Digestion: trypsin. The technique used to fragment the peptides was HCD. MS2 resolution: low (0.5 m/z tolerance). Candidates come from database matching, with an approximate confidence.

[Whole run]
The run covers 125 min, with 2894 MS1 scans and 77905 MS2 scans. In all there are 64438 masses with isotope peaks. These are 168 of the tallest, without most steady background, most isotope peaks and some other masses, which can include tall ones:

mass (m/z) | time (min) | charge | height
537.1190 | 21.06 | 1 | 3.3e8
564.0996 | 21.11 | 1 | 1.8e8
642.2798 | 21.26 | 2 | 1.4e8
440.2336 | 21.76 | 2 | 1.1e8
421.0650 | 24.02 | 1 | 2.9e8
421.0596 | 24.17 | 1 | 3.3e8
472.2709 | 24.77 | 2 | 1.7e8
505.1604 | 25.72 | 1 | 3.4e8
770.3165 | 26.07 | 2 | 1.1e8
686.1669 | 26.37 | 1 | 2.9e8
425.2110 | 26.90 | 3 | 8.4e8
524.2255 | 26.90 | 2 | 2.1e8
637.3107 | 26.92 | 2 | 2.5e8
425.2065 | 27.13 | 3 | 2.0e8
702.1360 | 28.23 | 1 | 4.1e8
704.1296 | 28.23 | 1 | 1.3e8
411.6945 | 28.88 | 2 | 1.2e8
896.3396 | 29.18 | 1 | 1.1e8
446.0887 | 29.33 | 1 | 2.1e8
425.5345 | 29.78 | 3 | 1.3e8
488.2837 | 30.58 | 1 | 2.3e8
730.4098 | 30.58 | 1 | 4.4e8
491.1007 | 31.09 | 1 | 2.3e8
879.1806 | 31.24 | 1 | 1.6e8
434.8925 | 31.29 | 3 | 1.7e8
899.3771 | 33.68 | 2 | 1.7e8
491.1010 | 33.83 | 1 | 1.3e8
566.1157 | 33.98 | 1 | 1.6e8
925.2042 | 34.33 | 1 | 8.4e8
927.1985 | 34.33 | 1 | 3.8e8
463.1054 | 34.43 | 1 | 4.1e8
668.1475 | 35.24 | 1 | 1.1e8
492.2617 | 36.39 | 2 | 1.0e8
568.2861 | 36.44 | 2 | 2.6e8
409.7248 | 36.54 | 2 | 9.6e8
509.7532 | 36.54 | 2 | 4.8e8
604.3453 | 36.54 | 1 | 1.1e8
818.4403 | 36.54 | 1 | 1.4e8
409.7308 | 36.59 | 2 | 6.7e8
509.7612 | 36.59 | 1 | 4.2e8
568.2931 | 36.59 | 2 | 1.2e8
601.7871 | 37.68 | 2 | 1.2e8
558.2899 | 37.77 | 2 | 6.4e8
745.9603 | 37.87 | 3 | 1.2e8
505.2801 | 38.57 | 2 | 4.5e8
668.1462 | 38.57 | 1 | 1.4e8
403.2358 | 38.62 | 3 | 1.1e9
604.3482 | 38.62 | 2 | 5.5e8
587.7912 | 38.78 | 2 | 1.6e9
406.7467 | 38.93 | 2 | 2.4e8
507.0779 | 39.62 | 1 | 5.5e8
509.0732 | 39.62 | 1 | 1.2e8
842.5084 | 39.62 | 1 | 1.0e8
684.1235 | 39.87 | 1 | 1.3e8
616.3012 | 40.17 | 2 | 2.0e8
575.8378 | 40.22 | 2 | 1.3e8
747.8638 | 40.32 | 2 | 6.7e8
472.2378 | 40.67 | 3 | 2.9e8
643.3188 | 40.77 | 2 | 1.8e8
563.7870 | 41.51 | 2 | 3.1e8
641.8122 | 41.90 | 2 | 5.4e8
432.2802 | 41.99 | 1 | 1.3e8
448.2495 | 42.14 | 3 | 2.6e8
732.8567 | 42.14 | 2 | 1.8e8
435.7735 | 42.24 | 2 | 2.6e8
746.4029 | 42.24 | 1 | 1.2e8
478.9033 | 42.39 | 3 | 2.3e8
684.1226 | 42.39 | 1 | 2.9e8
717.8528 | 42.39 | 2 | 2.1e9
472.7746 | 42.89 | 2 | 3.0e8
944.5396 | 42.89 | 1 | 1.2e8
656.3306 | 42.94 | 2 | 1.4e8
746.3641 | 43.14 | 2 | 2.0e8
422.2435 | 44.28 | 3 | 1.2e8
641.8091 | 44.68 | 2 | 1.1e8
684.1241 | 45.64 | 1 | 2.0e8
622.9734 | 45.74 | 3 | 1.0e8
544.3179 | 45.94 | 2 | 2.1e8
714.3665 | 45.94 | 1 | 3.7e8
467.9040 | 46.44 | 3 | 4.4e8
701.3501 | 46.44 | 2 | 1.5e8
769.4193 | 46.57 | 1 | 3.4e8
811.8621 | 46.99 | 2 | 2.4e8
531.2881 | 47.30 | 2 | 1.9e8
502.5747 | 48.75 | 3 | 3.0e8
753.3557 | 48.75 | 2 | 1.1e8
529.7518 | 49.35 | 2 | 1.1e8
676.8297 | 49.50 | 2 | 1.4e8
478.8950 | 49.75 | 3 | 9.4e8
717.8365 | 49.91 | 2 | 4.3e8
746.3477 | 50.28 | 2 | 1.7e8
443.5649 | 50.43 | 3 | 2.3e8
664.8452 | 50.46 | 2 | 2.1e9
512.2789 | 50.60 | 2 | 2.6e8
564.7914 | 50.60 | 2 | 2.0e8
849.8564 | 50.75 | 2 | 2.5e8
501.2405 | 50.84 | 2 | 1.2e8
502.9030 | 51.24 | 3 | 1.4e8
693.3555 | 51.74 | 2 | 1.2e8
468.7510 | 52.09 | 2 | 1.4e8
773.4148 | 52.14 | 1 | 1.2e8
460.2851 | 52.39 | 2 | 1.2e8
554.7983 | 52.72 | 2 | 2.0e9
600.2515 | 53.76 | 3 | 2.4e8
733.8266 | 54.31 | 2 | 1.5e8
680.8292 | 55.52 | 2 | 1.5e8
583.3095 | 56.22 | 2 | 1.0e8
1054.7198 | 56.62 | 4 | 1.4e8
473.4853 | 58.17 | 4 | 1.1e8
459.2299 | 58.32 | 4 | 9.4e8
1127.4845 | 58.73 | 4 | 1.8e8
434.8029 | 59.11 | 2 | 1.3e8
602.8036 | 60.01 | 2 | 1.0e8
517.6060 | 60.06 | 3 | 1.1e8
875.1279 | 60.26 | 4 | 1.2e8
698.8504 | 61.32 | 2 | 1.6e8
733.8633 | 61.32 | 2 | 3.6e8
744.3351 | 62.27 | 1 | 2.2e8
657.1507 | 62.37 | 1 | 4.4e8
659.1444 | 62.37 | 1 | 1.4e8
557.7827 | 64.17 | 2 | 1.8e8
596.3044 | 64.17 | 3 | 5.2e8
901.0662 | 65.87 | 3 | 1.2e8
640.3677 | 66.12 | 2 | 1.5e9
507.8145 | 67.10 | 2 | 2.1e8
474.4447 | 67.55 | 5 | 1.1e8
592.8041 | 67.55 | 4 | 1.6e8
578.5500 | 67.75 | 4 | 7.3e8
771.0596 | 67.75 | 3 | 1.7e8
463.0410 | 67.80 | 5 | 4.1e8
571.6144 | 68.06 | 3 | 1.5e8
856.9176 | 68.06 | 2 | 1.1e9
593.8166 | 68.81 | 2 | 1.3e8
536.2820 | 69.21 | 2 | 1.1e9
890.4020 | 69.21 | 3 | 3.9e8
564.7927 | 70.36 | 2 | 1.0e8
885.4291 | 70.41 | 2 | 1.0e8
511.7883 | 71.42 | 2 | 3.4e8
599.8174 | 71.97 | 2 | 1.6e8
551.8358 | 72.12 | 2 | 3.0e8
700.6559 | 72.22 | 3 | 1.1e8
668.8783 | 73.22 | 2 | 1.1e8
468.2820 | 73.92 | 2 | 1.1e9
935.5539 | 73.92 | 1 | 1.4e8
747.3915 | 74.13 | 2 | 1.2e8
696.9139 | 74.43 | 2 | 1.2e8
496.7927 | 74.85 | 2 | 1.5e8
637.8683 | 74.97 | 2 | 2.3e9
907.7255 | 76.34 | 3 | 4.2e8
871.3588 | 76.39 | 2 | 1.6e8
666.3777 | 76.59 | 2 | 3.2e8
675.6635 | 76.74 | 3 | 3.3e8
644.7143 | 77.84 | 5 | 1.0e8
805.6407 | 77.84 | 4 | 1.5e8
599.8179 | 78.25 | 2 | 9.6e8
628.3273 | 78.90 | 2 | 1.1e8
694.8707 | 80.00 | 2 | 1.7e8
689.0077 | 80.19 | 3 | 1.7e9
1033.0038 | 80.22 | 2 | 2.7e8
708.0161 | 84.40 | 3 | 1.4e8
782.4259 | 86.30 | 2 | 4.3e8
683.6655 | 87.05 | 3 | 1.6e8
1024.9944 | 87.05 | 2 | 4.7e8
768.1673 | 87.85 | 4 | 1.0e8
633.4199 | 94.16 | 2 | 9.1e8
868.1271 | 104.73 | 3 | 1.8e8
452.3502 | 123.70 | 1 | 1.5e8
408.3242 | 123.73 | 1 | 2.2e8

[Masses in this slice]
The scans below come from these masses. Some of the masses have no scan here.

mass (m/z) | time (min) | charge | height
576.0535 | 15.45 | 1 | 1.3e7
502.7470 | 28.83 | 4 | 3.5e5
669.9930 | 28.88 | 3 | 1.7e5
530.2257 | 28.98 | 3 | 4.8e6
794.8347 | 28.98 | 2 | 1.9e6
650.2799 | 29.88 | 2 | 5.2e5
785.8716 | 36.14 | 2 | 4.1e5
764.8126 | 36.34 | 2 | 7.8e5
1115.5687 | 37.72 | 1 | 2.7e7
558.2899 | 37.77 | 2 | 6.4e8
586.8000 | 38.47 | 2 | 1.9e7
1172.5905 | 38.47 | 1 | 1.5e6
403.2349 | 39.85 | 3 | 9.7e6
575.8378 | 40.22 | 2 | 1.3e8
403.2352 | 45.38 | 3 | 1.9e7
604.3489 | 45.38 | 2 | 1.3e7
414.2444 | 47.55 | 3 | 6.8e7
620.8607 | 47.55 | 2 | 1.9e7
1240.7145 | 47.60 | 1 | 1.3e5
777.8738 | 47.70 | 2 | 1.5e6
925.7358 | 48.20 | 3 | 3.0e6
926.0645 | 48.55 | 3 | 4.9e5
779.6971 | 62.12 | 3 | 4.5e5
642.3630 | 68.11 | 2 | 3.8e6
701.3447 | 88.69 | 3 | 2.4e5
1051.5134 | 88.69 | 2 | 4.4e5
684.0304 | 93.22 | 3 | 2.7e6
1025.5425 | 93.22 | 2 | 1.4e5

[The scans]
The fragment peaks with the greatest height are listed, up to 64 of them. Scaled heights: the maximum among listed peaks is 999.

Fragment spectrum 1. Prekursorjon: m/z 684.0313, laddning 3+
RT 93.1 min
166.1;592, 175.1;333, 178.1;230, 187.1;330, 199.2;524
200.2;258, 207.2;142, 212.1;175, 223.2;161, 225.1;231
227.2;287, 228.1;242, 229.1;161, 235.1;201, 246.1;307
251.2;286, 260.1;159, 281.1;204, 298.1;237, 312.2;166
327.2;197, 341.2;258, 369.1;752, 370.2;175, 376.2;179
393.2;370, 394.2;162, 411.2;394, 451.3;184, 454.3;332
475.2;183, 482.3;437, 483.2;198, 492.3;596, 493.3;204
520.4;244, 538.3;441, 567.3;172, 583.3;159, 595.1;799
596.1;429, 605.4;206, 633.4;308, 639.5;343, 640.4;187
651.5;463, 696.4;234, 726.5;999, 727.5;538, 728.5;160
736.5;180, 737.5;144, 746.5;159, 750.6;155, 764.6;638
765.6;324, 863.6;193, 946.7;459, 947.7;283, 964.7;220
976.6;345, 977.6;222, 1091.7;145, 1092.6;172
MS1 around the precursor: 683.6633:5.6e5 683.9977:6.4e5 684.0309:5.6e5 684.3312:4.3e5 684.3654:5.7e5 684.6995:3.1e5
Marked peaks: 166.1 (y1); 281.1 (y2); 492.3 (y4); 605.4 (y5); 227.2 (b2); 451.3 (b4); 538.3 (b5); 651.5 (b6); 764.6 (b7); 863.6 (b8); 964.7 (b9); 475.2 (y4-NH3); 633.4 (b6-H2O); 746.5 (b7-H2O); 199.2 (a2); 736.5 (a7); 520.4 (b5-H2O or b14^3); 493.3 (y4+i); 765.6 (b7+i)
Rank 1: LLSHSLLVTLAC[+57.0215]HLPNDF - 0.99

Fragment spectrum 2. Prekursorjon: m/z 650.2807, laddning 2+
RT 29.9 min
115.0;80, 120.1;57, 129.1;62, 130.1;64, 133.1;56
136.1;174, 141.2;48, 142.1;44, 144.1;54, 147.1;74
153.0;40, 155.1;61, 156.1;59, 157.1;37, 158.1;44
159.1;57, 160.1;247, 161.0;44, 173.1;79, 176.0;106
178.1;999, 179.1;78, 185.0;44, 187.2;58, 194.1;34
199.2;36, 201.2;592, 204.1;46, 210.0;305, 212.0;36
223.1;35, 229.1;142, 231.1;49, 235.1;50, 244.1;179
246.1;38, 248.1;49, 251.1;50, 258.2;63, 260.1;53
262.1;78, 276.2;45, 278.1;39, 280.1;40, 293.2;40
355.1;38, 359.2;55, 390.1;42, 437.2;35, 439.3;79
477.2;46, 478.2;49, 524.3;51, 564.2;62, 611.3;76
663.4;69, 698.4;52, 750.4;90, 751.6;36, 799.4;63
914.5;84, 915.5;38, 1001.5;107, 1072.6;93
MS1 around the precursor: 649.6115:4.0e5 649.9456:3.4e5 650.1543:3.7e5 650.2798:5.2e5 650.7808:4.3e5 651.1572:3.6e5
Marked peaks: 147.1 (y1); 524.3 (y4); 914.5 (y7); 201.2 (b2); 129.1 (y1-H2O); 130.1 (y1-NH3); 231.1 (y2-NH3); 359.2 (y3-H2O); 173.1 (a2); 120.1 (imm(F)); 915.5 (y7+i)
Rank 1: AENATEC[+57.0215]FETK - 0.90

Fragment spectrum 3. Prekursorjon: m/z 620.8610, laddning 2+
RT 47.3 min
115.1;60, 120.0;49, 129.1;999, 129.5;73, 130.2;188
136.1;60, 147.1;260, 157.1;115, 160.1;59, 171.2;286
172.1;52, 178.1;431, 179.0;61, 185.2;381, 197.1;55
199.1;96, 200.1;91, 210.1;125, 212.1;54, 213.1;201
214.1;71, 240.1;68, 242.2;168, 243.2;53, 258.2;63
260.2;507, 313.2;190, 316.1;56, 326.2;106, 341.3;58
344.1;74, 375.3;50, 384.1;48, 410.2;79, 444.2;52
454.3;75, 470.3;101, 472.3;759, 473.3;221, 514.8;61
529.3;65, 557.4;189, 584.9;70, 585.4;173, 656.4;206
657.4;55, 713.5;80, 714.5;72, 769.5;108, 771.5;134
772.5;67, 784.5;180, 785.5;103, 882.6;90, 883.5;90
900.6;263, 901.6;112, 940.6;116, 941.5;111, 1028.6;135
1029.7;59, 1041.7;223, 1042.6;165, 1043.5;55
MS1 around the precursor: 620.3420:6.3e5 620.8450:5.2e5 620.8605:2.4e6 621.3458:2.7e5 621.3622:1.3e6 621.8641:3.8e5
Marked peaks: 147.1 (y1); 260.2 (y2); 375.3 (y3); 472.3 (y4); 771.5 (y7); 900.6 (y8); 1028.6 (y9); 514.8 (y9^2); 213.1 (b2); 341.3 (b3); 470.3 (b4); 769.5 (b7); 129.1 (y1-H2O); 242.2 (y2-H2O); 454.3 (y4-H2O); 883.5 (y8-NH3); 185.2 (a2); 313.2 (a3); 557.4 (a5); 585.4 (y5 or b5); 656.4 (y6 or b6); 473.3 (y4+i); 772.5 (y7+i); 901.6 (y8+i); 1029.7 (y9+i)
Rank 1: VLKEDALPDLK - 0.99

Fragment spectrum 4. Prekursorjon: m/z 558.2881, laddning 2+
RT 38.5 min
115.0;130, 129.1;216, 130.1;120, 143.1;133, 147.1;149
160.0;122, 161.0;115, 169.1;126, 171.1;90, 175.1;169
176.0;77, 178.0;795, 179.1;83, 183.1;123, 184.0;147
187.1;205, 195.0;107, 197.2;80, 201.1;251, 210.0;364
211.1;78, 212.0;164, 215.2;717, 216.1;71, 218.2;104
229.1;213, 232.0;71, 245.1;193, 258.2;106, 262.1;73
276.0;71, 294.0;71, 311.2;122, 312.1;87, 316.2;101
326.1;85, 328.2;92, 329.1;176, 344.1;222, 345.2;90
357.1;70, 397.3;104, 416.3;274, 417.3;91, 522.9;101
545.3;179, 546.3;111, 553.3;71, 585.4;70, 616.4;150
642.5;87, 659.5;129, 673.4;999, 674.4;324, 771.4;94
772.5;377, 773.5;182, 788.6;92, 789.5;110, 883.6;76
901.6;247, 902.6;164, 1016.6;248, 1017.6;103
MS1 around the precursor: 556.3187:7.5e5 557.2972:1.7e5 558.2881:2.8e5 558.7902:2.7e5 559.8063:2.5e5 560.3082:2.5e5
Marked peaks: 175.1 (y1); 416.3 (y4); 545.3 (y5); 616.4 (y6); 673.4 (y7); 772.5 (y8); 901.6 (y9); 1016.6 (y10); 215.2 (b2); 344.1 (b3); 771.4 (b8); 883.6 (y9-H2O); 197.2 (b2-H2O); 553.3 (b6-H2O); 187.1 (a2); 316.2 (a3); 417.3 (y4+i); 674.4 (y7+i); 773.5 (y8+i); 902.6 (y9+i); 1017.6 (y10+i)
Rank 1: VDEVGAEALGR - 0.99

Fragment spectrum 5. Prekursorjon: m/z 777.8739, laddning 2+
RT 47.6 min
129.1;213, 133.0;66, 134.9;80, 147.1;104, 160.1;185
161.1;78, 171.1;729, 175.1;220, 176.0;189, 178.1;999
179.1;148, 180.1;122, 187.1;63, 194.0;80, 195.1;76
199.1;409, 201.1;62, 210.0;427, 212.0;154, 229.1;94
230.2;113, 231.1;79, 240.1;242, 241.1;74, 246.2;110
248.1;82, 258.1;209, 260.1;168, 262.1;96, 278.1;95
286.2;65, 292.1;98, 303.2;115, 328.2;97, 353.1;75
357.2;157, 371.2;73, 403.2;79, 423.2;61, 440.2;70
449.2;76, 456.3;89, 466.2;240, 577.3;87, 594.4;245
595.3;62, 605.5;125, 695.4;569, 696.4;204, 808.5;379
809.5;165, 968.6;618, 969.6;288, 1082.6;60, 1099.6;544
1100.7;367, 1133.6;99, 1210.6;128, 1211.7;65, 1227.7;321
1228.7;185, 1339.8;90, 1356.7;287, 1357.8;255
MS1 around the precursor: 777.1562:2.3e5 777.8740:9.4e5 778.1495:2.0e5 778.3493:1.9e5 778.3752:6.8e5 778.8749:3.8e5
Marked peaks: 175.1 (y1); 303.2 (y2); 466.2 (y3); 594.4 (y4); 695.4 (y5); 808.5 (y6); 968.6 (y7); 1099.6 (y8); 1227.7 (y9); 1356.7 (y10); 199.1 (b2); 328.2 (b3); 456.3 (b4); 286.2 (y2-NH3); 449.2 (y3-NH3); 577.3 (y4-NH3); 1082.6 (y8-NH3); 1210.6 (y9-NH3); 605.5 (y9-H2O^2); 171.1 (a2); 595.3 (y4+i); 696.4 (y5+i); 809.5 (y6+i); 969.6 (y7+i); 1100.7 (y8+i); 1211.7 (y9-NH3+i); 1228.7 (y9+i); 1357.8 (y10+i)
Rank 1: VVEQMC[+57.0215]ITQYQR - 0.50 / VVEQMC[+57.0215]LTQYQR - 0.50
The sequence fits with Ile and with Leu.

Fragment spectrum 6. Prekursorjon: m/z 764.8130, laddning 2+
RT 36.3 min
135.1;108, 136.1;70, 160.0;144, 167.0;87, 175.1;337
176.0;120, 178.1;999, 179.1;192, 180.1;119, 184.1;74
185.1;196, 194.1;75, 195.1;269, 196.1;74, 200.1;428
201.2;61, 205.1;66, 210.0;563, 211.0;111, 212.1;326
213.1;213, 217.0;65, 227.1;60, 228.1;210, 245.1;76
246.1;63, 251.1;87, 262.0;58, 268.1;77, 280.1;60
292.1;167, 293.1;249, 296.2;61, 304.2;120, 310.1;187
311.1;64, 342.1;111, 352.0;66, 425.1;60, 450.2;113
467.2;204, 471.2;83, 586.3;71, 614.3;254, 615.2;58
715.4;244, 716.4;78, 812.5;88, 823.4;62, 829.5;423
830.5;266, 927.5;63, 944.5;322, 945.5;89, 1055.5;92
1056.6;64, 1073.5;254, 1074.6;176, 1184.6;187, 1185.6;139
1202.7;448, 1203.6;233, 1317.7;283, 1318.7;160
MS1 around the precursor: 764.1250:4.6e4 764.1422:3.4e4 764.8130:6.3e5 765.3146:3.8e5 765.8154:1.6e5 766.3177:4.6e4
Marked peaks: 175.1 (y1); 304.2 (y2); 467.2 (y3); 614.3 (y4); 715.4 (y5); 829.5 (y6); 944.5 (y7); 1073.5 (y8); 1202.7 (y9); 1317.7 (y10); 212.1 (b2); 450.2 (y3-NH3); 812.5 (y6-NH3); 927.5 (y7-NH3); 1055.5 (y8-H2O); 1184.6 (y9-H2O); 194.1 (b2-H2O); 195.1 (b2-NH3); 310.1 (b3-NH3); 184.1 (a2); 615.2 (y4+i); 716.4 (y5+i); 830.5 (y6+i); 945.5 (y7+i); 1074.6 (y8+i); 1185.6 (y9-H2O+i); 1203.6 (y9+i); 1318.7 (y10+i)
Rank 1: NPDEEDNTFYER - 0.99

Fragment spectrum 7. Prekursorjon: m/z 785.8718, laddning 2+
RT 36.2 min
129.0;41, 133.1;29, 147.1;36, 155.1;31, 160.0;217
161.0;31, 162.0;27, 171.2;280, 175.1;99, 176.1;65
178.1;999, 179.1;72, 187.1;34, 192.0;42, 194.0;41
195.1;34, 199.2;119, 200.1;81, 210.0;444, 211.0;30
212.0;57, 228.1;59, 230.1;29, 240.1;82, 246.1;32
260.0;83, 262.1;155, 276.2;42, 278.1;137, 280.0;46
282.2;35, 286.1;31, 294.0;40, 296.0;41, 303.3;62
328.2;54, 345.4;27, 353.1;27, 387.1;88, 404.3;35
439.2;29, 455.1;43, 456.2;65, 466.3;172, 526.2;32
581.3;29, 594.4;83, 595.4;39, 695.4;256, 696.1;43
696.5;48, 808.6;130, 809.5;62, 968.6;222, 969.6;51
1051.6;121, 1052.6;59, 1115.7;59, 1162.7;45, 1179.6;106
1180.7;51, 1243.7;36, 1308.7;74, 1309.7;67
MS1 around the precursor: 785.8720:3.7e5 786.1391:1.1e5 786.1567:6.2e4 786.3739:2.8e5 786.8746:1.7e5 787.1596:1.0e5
Marked peaks: 175.1 (y1); 303.3 (y2); 466.3 (y3); 594.4 (y4); 695.4 (y5); 808.6 (y6); 968.6 (y7); 1115.7 (y8); 1243.7 (y9); 199.2 (b2); 328.2 (b3); 456.2 (b4); 286.1 (y2-NH3); 439.2 (b4-NH3); 171.2 (a2); 595.4 (y4+i); 809.5 (y6+i); 969.6 (y7+i)
Rank 1: VVEQM[+15.9949]C[+57.0215]ITQYQR - 0.50 / VVEQM[+15.9949]C[+57.0215]LTQYQR - 0.50
The sequence fits with Ile and with Leu.

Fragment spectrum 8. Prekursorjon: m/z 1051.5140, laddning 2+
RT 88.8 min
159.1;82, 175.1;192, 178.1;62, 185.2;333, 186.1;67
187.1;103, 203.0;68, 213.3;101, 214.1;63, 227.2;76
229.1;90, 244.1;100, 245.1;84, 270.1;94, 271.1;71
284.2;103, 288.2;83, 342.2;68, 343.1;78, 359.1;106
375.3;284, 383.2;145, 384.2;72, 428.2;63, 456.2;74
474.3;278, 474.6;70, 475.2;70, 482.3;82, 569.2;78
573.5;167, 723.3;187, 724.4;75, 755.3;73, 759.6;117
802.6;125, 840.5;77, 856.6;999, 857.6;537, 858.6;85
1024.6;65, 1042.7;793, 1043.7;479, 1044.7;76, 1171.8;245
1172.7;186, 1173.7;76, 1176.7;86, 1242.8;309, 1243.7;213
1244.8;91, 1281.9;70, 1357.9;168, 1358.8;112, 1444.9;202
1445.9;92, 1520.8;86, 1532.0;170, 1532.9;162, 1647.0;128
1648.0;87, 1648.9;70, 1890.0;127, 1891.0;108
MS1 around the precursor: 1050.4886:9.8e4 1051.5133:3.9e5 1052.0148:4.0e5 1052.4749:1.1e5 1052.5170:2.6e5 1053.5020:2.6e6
Marked peaks: 175.1 (y1); 288.2 (y2); 375.3 (y3); 474.3 (y4); 573.5 (y5); 759.6 (y6); 856.6 (y7); 1171.8 (y9); 1242.8 (y10); 1357.9 (y11); 1444.9 (y12); 723.3 (y12^2); 1532.0 (y13); 1647.0 (y14); 1890.0 (y17); 213.3 (b2); 456.2 (b5); 1024.6 (y8-H2O); 185.2 (a2); 428.2 (a5); 159.1 (imm(W)); 857.6 (y7+i); 1172.7 (y9+i); 1243.7 (y10+i); 1358.8 (y11+i); 1445.9 (y12+i); 1532.9 (y13+i); 1648.0 (y14+i); 1891.0 (y17+i)
Rank 1: IVGGEDSSDAEWPWVVSIR - 0.99

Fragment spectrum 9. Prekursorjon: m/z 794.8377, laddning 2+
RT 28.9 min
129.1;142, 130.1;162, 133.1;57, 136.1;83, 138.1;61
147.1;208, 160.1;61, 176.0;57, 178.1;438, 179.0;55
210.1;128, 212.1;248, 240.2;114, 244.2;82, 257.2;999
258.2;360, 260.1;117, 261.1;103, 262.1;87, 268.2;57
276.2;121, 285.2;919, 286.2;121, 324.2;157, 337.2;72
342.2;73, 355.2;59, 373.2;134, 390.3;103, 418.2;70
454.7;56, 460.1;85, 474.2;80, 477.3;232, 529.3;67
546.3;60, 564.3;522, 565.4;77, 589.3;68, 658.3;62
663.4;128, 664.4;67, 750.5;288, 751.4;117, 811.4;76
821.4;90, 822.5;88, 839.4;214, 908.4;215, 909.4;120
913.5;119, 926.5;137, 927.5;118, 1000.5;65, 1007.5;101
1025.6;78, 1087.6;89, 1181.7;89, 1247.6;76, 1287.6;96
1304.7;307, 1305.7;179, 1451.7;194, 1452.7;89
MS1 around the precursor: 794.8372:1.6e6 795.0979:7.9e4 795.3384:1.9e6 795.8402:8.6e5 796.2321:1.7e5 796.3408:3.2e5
Marked peaks: 147.1 (y1); 276.2 (y2); 390.3 (y3); 477.3 (y4); 564.3 (y5); 663.4 (y6); 750.5 (y7); 913.5 (y8); 1000.5 (y9); 1087.6 (y10); 1247.6 (y11); 1304.7 (y12); 1451.7 (y13); 285.2 (b2); 342.2 (b3); 589.3 (b5); 839.4 (b7); 926.5 (b8); 1025.6 (b9); 129.1 (y1-H2O); 130.1 (y1-NH3); 373.2 (y3-NH3); 546.3 (y5-H2O); 1287.6 (y12-NH3); 268.2 (b2-NH3); 324.2 (b3-H2O); 658.3 (b6-H2O); 821.4 (b7-H2O); 908.4 (b8-H2O); 1007.5 (b9-H2O); 257.2 (a2); 474.2 (a4); 811.4 (a7); 136.1 (imm(Y)); 565.4 (y5+i); 664.4 (y6+i); 751.4 (y7+i); 909.4 (b8-H2O+i); 1305.7 (y12+i); 1452.7 (y13+i)
Rank 1: HFGC[+57.0215]SSYSVSSNEK - 0.99

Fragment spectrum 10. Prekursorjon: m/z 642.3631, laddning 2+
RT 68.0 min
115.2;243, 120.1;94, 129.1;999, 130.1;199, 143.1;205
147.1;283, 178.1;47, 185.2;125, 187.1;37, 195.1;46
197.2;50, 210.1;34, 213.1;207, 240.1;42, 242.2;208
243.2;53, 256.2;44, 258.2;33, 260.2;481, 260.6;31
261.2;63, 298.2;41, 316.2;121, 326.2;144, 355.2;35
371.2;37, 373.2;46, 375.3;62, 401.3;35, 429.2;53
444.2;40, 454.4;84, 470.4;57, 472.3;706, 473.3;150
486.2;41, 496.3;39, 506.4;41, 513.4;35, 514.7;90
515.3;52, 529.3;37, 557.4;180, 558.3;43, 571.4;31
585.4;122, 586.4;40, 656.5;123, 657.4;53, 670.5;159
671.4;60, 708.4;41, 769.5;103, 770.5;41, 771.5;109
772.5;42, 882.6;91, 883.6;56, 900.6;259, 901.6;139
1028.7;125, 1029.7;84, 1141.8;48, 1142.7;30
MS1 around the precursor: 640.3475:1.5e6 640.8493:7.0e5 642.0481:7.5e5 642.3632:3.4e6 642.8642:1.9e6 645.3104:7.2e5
Relative to scan 3, this peptide measures about 43.00 Da heavier. Shared peaks include scan 3's y1, y2, y3, y4, y7, y8, y9 and y9^2. Moved by the same mass: that scan's b2 to 256.2, b4 to 513.4.
Marked peaks: 147.1 (y1); 260.2 (y2); 375.3 (y3); 472.3 (y4); 585.4 (y5); 656.5 (y6); 771.5 (y7); 900.6 (y8); 1028.7 (y9); 514.7 (y9^2); 1141.8 (y10); 571.4 (y10^2); 143.1 (b1); 256.2 (b2); 513.4 (b4); 129.1 (y1-H2O); 242.2 (y2-H2O); 454.4 (y4-H2O); 882.6 (y8-H2O); 496.3 (b4-NH3); 115.2 (a1); 473.3 (y4+i); 586.4 (y5+i); 657.4 (y6+i); 772.5 (y7+i); 901.6 (y8+i); 1029.7 (y9+i); 1142.7 (y10+i)
Rank 1: [+43.0058]-VLKEDALPDLK - 0.90

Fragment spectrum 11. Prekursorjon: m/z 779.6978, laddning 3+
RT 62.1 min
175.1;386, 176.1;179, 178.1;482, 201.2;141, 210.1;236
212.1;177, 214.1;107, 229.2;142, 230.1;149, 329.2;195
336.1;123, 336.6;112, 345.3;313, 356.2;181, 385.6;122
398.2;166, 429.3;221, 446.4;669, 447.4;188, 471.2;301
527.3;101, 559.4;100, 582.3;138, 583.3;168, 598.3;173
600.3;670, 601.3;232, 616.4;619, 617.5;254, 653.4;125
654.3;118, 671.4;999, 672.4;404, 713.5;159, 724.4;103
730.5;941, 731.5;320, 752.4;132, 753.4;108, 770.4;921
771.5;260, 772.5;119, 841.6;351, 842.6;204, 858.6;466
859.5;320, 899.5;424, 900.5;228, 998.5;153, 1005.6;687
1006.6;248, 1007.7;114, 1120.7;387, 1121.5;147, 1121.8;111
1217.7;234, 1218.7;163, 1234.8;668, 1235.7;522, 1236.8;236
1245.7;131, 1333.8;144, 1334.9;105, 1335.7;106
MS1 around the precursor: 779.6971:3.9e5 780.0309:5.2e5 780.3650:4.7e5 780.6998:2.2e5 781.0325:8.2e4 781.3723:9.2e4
Marked peaks: 345.3 (y3); 446.4 (y4); 559.4 (y5); 616.4 (y6); 730.5 (y7); 858.6 (y8); 1005.6 (y9); 1120.7 (y10); 1234.8 (y11); 1333.8 (y12); 713.5 (y7-NH3); 841.6 (y8-NH3); 214.1 (b2-H2O); 600.3 (b12-H2O^2); 175.1 (b1 or y1); 429.3 (y4-NH3 or b5-H2O); 1217.7 (b12 or y11-NH3); 447.4 (y4+i); 617.5 (y6+i); 731.5 (y7+i); 842.6 (y8-NH3+i); 859.5 (y8+i); 1006.6 (y9+i); 1121.5 (y10+i); 1235.7 (y11+i); 1334.9 (y12+i)
Rank 1: [+43.0058]-MGSGAEEAVEVNDFQNGITGIR - 0.30

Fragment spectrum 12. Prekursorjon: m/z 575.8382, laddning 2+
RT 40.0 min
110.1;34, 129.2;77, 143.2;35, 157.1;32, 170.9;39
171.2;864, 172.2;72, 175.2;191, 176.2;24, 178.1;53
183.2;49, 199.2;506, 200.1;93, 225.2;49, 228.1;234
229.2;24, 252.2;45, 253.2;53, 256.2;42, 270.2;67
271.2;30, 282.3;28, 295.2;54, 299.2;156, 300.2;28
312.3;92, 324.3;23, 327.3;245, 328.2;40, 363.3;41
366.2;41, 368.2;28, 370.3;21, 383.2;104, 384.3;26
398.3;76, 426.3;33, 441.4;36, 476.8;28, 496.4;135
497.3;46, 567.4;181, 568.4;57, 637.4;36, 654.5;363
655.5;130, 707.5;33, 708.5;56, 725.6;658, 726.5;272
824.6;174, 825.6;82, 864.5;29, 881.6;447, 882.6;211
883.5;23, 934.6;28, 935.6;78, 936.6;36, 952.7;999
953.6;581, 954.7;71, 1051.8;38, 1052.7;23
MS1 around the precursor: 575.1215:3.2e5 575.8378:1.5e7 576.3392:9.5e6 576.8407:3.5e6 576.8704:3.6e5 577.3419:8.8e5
Marked peaks: 175.2 (y1); 312.3 (y2); 383.2 (y3); 496.4 (y4); 567.4 (y5); 654.5 (y6); 725.6 (y7); 363.3 (y7^2); 824.6 (y8); 881.6 (y9); 441.4 (y9^2); 952.7 (y10); 1051.8 (y11); 199.2 (b2); 270.2 (b3); 327.3 (b4); 426.3 (b5); 157.1 (y1-H2O); 295.2 (y2-NH3); 366.2 (y3-NH3); 707.5 (y7-H2O); 708.5 (y7-NH3); 864.5 (y9-NH3); 934.6 (y10-H2O); 935.6 (y10-NH3); 252.2 (b3-H2O); 171.2 (a2); 299.2 (a4); 398.3 (a5); 110.1 (imm(H)); 384.3 (y3+i); 568.4 (y5+i); 726.5 (y7+i); 825.6 (y8+i); 882.6 (y9+i); 936.6 (y10-NH3+i); 953.6 (y10+i); 1052.7 (y11+i)
Rank 1: VVAGVASALAHR - 0.99

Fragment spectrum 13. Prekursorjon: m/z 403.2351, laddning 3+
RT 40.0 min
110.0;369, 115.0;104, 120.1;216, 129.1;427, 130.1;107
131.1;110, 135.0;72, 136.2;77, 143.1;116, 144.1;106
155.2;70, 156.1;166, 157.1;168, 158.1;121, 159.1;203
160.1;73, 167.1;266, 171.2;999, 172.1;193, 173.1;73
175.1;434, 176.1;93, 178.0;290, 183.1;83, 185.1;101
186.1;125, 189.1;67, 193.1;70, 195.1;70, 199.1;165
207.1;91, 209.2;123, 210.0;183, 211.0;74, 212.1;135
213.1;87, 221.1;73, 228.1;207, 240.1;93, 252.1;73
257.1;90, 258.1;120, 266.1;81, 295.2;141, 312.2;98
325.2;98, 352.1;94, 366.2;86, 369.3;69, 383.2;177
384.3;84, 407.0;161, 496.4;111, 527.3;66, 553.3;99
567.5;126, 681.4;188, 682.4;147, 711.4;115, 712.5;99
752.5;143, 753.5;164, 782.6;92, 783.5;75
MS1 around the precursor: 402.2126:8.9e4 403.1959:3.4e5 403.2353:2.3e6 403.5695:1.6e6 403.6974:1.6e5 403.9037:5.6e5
Marked peaks: 175.1 (y1); 312.2 (y2); 383.2 (y3); 496.4 (y4); 567.5 (y5); 681.4 (y6); 752.5 (y7); 199.1 (b2); 527.3 (b6); 295.2 (y2-NH3); 366.2 (y3-NH3); 171.2 (a2); 110.0 (imm(H))
Rank 1: VVTGVANALAHR - 0.90

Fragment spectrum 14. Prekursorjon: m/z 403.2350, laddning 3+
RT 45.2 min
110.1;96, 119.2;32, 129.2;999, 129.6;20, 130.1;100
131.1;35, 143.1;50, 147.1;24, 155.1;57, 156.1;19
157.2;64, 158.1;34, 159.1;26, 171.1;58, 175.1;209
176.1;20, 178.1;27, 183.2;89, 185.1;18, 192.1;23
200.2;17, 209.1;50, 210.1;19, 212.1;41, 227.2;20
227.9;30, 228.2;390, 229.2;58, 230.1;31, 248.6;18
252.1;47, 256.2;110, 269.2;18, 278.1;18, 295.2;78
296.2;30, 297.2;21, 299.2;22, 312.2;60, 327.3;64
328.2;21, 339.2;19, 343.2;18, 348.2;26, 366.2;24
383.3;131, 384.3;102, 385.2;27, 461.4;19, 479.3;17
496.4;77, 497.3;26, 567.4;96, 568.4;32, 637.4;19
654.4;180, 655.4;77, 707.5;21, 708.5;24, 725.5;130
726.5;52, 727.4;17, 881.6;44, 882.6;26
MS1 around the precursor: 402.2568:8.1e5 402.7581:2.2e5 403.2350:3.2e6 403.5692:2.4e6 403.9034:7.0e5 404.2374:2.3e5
Compared with scan 12, this peptide measures about 57.02 Da heavier. Recurring here: scan 12's y1, y2, y3, y4, y5, y6, y7 and y9. Moved by the same mass: scan 12's b2 to 256.2, b3 to 327.3.
Marked peaks: 175.1 (y1); 312.2 (y2); 383.3 (y3); 496.4 (y4); 567.4 (y5); 654.4 (y6); 725.5 (y7); 881.6 (y9); 256.2 (b2); 327.3 (b3); 295.2 (y2-NH3); 707.5 (y7-H2O); 129.2 (a1); 228.2 (a2); 299.2 (a3); 110.1 (imm(H)); 497.3 (y4+i); 568.4 (y5+i); 655.4 (y6+i); 726.5 (y7+i); 882.6 (y9+i)
Rank 1: [+57.0215]-VVAGVASALAHR - 0.85

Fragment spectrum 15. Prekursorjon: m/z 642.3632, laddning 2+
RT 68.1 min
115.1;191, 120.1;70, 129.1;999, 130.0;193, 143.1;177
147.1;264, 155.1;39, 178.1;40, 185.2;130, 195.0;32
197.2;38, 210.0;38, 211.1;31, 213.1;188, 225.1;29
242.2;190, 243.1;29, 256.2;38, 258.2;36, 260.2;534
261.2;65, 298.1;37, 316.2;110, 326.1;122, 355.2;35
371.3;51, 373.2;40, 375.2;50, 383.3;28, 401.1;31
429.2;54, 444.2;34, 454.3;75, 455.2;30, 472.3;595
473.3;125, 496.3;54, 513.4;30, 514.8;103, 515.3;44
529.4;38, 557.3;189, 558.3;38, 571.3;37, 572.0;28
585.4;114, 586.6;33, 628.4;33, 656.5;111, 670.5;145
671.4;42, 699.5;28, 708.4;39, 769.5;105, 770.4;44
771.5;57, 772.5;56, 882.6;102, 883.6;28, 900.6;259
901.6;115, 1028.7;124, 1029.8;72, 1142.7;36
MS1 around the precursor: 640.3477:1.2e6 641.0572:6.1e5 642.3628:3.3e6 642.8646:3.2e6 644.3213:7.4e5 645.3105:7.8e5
The same precursor as scan 10 and at about the same time. The peaks in common include scan 10's y3, y4, y5, y6, y7, y8, y9 and y9^2.
Marked peaks: 147.1 (y1); 260.2 (y2); 375.2 (y3); 472.3 (y4); 585.4 (y5); 656.5 (y6); 771.5 (y7); 900.6 (y8); 1028.7 (y9); 514.8 (y9^2); 143.1 (b1); 256.2 (b2); 513.4 (b4); 628.4 (b5); 699.5 (b6); 129.1 (y1-H2O); 242.2 (y2-H2O); 454.3 (y4-H2O); 882.6 (y8-H2O); 496.3 (b4-NH3); 115.1 (a1); 473.3 (y4+i); 901.6 (y8+i); 1029.8 (y9+i)
Rank 1: [+43.0058]-VLKEDALPDLK - 0.90

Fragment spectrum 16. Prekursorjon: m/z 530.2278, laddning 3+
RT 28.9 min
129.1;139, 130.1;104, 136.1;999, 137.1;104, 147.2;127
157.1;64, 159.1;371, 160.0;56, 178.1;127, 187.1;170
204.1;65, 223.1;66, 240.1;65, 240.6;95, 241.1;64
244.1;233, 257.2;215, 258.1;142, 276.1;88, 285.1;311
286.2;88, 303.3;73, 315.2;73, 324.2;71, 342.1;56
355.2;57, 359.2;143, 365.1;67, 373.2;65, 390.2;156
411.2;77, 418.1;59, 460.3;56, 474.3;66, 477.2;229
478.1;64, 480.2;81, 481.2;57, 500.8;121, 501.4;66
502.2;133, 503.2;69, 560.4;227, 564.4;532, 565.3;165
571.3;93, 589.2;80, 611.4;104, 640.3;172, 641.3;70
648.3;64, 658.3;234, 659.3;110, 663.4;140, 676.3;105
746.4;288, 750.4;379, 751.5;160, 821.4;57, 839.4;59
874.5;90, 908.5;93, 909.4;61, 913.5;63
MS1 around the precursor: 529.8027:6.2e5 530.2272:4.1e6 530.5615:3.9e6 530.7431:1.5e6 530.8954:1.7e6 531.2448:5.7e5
The same neutral mass as scan 9, in a different charge state and at about the same time. Shared peaks include scan 9's y1, y2, y3, y4, y5, y6, y7 and y8.
Marked peaks: 147.2 (y1); 276.1 (y2); 390.2 (y3); 477.2 (y4); 564.4 (y5); 663.4 (y6); 750.4 (y7); 913.5 (y8); 500.8 (y9^2); 285.1 (b2); 342.1 (b3); 502.2 (b4); 589.2 (b5); 676.3 (b6); 839.4 (b7); 129.1 (y1-H2O); 373.2 (y3-NH3); 460.3 (y4-NH3); 324.2 (b3-H2O); 571.3 (b5-H2O); 658.3 (b6-H2O); 821.4 (b7-H2O); 411.2 (b7-H2O^2); 257.2 (a2); 136.1 (imm(Y)); 478.1 (y4+i); 565.3 (y5+i); 659.3 (b6-H2O+i); 751.5 (y7+i)
Rank 1: HFGC[+57.0215]SSYSVSSNEK - 0.99

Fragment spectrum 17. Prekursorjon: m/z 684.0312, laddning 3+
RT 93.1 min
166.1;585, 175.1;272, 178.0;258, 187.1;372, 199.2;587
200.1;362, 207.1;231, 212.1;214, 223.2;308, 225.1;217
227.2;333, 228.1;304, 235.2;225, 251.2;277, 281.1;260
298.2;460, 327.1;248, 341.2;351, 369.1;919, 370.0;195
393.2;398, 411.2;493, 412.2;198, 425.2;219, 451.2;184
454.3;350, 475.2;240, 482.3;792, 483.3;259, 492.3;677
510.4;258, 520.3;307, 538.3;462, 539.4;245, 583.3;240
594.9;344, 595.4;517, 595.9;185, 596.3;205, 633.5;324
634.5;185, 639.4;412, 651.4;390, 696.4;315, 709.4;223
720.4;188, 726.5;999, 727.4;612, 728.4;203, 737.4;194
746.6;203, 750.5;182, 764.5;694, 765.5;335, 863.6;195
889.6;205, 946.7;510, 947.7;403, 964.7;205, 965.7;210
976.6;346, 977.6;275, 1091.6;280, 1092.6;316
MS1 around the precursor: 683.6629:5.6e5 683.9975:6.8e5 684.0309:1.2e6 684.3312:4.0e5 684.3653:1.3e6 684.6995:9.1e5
The same precursor as scan 1 and at about the same time. Recurring here: scan 1's b5, b6, b7, b8, b9, y1, y2 and y4.
Marked peaks: 166.1 (y1); 281.1 (y2); 492.3 (y4); 227.2 (b2); 451.2 (b4); 538.3 (b5); 651.4 (b6); 764.5 (b7); 863.6 (b8); 964.7 (b9); 475.2 (y4-NH3); 746.6 (b7-H2O); 199.2 (a2); 510.4 (a5); 520.3 (b5-H2O or b14^3); 765.5 (b7+i)
Rank 1: LLSHSLLVTLAC[+57.0215]HLPNDF - 0.99

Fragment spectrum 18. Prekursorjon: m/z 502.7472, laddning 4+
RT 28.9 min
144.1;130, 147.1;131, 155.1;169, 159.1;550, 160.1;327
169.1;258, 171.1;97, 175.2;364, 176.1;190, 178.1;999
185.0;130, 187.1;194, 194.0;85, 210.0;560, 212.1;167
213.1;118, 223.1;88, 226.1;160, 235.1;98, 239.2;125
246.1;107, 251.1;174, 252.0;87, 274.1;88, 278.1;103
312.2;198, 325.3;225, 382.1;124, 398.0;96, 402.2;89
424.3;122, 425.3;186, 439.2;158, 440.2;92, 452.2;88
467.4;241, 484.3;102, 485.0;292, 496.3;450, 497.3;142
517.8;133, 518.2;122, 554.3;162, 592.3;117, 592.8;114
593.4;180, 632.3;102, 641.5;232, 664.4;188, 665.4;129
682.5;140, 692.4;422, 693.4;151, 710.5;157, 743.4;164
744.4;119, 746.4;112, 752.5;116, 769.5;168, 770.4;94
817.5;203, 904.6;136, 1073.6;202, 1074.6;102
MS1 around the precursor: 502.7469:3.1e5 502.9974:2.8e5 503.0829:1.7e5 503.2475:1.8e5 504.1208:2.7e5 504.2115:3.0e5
Marked peaks: 175.2 (y1); 312.2 (y2); 425.3 (y3); 554.3 (y4); 641.5 (y5); 769.5 (y6); 1073.6 (y9); 710.5 (b6); 496.3 (b4-H2O); 593.4 (b5-H2O); 692.4 (b6-H2O); 682.5 (a6); 770.4 (y6+i); 1074.6 (y9+i)
Rank 1: EEVRPVPQGSC[+57.0215]QSELHR - 0.99

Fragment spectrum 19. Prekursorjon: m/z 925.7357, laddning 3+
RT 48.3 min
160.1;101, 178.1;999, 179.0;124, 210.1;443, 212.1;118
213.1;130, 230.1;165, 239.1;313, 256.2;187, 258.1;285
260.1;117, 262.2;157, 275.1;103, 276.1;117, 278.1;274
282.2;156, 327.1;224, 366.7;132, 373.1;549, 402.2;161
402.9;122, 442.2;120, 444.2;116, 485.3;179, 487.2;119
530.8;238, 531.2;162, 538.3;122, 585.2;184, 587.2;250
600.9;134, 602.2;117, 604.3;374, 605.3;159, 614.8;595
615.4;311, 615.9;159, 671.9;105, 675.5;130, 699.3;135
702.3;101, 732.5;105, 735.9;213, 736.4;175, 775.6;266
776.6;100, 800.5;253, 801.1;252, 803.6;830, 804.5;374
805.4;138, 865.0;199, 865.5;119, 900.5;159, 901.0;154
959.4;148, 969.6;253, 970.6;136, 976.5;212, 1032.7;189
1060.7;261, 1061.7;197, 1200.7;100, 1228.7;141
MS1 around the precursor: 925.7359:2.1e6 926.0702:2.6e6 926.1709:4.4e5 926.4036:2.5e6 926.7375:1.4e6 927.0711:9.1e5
Marked peaks: 278.1 (y2); 604.3 (y5); 976.5 (y8); 256.2 (b2); 538.3 (b5); 675.5 (b6); 732.5 (b7); 803.6 (b8); 402.2 (b8^2); 1060.7 (b10); 530.8 (b10^2); 1228.7 (b12); 614.8 (b12^2); 735.9 (b14^2); 800.5 (b15^2); 865.0 (b16^2); 600.9 (b17^3); 260.1 (y2-H2O); 587.2 (y5-NH3); 702.3 (y6-NH3); 959.4 (y8-NH3); 239.1 (b2-NH3); 775.6 (a8); 900.5 (b9 or b17^2); 605.3 (y5+i); 804.5 (b8+i); 1061.7 (b10+i)
Rank 1: VRPANHGAPC[+57.0215]PALEEEAPC[+57.0215]DPDNC[+57.0215]V - 0.99

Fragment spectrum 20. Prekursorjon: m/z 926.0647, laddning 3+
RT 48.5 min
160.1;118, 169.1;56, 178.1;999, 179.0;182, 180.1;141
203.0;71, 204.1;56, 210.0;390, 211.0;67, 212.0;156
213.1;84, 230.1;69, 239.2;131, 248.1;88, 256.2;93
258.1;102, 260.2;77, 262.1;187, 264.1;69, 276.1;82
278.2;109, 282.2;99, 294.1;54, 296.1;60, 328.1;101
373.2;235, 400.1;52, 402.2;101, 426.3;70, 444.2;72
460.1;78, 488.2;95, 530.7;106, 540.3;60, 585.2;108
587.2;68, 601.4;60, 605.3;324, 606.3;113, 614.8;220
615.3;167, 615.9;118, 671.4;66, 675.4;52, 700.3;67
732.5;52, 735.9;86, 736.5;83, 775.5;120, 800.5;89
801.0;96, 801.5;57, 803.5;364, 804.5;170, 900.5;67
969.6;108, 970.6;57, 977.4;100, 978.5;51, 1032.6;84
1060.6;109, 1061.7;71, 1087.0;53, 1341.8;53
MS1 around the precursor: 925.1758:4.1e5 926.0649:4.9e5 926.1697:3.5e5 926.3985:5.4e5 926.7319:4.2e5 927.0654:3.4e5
Relative to scan 19, this peptide measures about 0.99 Da heavier. Shared peaks include that scan's b8, b8^2, b10, b10^2, b12^2, b14^2, b15^2 and y2.
Marked peaks: 278.2 (y2); 605.3 (y5); 977.4 (y8); 256.2 (b2); 675.4 (b6); 732.5 (b7); 803.5 (b8); 402.2 (b8^2); 1060.6 (b10); 530.7 (b10^2); 614.8 (b12^2); 1341.8 (b13); 671.4 (b13^2); 735.9 (b14^2); 800.5 (b15^2); 260.2 (y2-H2O); 587.2 (y5-H2O); 239.2 (b2-NH3); 775.5 (a8); 1032.6 (a10); 606.3 (y5+i); 804.5 (b8+i); 978.5 (y8+i); 1061.7 (b10+i)
Rank 1: VRPANHGAPC[+57.0215]PALEEEAPC[+57.0215]DPDN[+0.9840]C[+57.0215]V - 0.95

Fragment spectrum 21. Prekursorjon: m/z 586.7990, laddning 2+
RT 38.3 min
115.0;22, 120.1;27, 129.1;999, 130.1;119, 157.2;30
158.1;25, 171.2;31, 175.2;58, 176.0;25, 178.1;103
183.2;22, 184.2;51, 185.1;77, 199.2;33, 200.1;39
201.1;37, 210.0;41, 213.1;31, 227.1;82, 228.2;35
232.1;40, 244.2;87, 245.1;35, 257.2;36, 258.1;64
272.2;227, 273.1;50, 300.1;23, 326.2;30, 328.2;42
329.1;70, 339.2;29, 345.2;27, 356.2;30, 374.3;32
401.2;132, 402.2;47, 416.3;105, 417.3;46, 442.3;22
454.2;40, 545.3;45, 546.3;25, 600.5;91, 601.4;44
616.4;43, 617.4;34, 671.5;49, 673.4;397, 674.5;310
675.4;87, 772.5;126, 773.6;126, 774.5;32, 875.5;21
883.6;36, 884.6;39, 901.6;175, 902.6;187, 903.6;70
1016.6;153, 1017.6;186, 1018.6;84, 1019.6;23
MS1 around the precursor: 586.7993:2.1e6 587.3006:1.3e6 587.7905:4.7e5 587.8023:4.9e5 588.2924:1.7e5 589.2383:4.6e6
Against scan 4, the neutral mass is about 57.02 Da heavier. The peaks in common include that scan's y1, y4, y5, y6, y7, y8, y9 and y10. Shifted by that mass: that scan's b2 to 272.2, b3 to 401.2.
Marked peaks: 175.2 (y1); 232.1 (y2); 345.2 (y3); 416.3 (y4); 545.3 (y5); 616.4 (y6); 673.4 (y7); 772.5 (y8); 901.6 (y9); 1016.6 (y10); 272.2 (b2); 401.2 (b3); 883.6 (y9-H2O); 884.6 (y9-NH3); 129.1 (a1); 244.2 (a2); 600.5 (a6); 402.2 (b3+i)
Rank 1: [+57.0215]-VDEVGAEALGR - 0.85

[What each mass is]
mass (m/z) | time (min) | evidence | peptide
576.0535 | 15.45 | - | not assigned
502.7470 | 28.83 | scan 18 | EEVRPVPQGSC[+57.0215]QSELHR
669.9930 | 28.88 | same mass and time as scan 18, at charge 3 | EEVRPVPQGSC[+57.0215]QSELHR
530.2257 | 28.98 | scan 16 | HFGC[+57.0215]SSYSVSSNEK
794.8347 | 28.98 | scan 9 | HFGC[+57.0215]SSYSVSSNEK
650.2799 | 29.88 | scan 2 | AENATEC[+57.0215]FETK
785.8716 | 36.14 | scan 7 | VVEQM[+15.9949]C[+57.0215]ITQYQR (I or L uncertain)
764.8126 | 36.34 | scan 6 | NPDEEDNTFYER
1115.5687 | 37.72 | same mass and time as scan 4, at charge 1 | VDEVGAEALGR
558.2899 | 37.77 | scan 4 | VDEVGAEALGR
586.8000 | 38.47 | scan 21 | [+57.0215]-VDEVGAEALGR
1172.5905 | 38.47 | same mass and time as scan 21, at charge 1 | [+57.0215]-VDEVGAEALGR
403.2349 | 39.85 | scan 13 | VVTGVANALAHR
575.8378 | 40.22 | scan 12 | VVAGVASALAHR
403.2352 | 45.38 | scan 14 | [+57.0215]-VVAGVASALAHR
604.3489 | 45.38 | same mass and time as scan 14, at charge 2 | [+57.0215]-VVAGVASALAHR
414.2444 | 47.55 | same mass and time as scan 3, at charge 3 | VLKEDALPDLK
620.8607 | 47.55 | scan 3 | VLKEDALPDLK
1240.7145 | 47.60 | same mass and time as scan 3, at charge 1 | VLKEDALPDLK
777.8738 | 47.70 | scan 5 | VVEQMC[+57.0215]ITQYQR (I or L uncertain)
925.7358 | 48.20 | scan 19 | VRPANHGAPC[+57.0215]PALEEEAPC[+57.0215]DPDNC[+57.0215]V
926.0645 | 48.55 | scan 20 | VRPANHGAPC[+57.0215]PALEEEAPC[+57.0215]DPDN[+0.9840]C[+57.0215]V
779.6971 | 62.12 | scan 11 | [+43.0058]-MGSGAEEAVEVNDFQNGITGIR (only a guess)
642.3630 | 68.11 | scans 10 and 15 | [+43.0058]-VLKEDALPDLK
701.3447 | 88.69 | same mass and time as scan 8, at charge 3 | IVGGEDSSDAEWPWVVSIR
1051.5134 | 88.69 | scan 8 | IVGGEDSSDAEWPWVVSIR
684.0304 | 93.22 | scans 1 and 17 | LLSHSLLVTLAC[+57.0215]HLPNDF
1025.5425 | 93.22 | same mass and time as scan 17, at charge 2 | LLSHSLLVTLAC[+57.0215]HLPNDF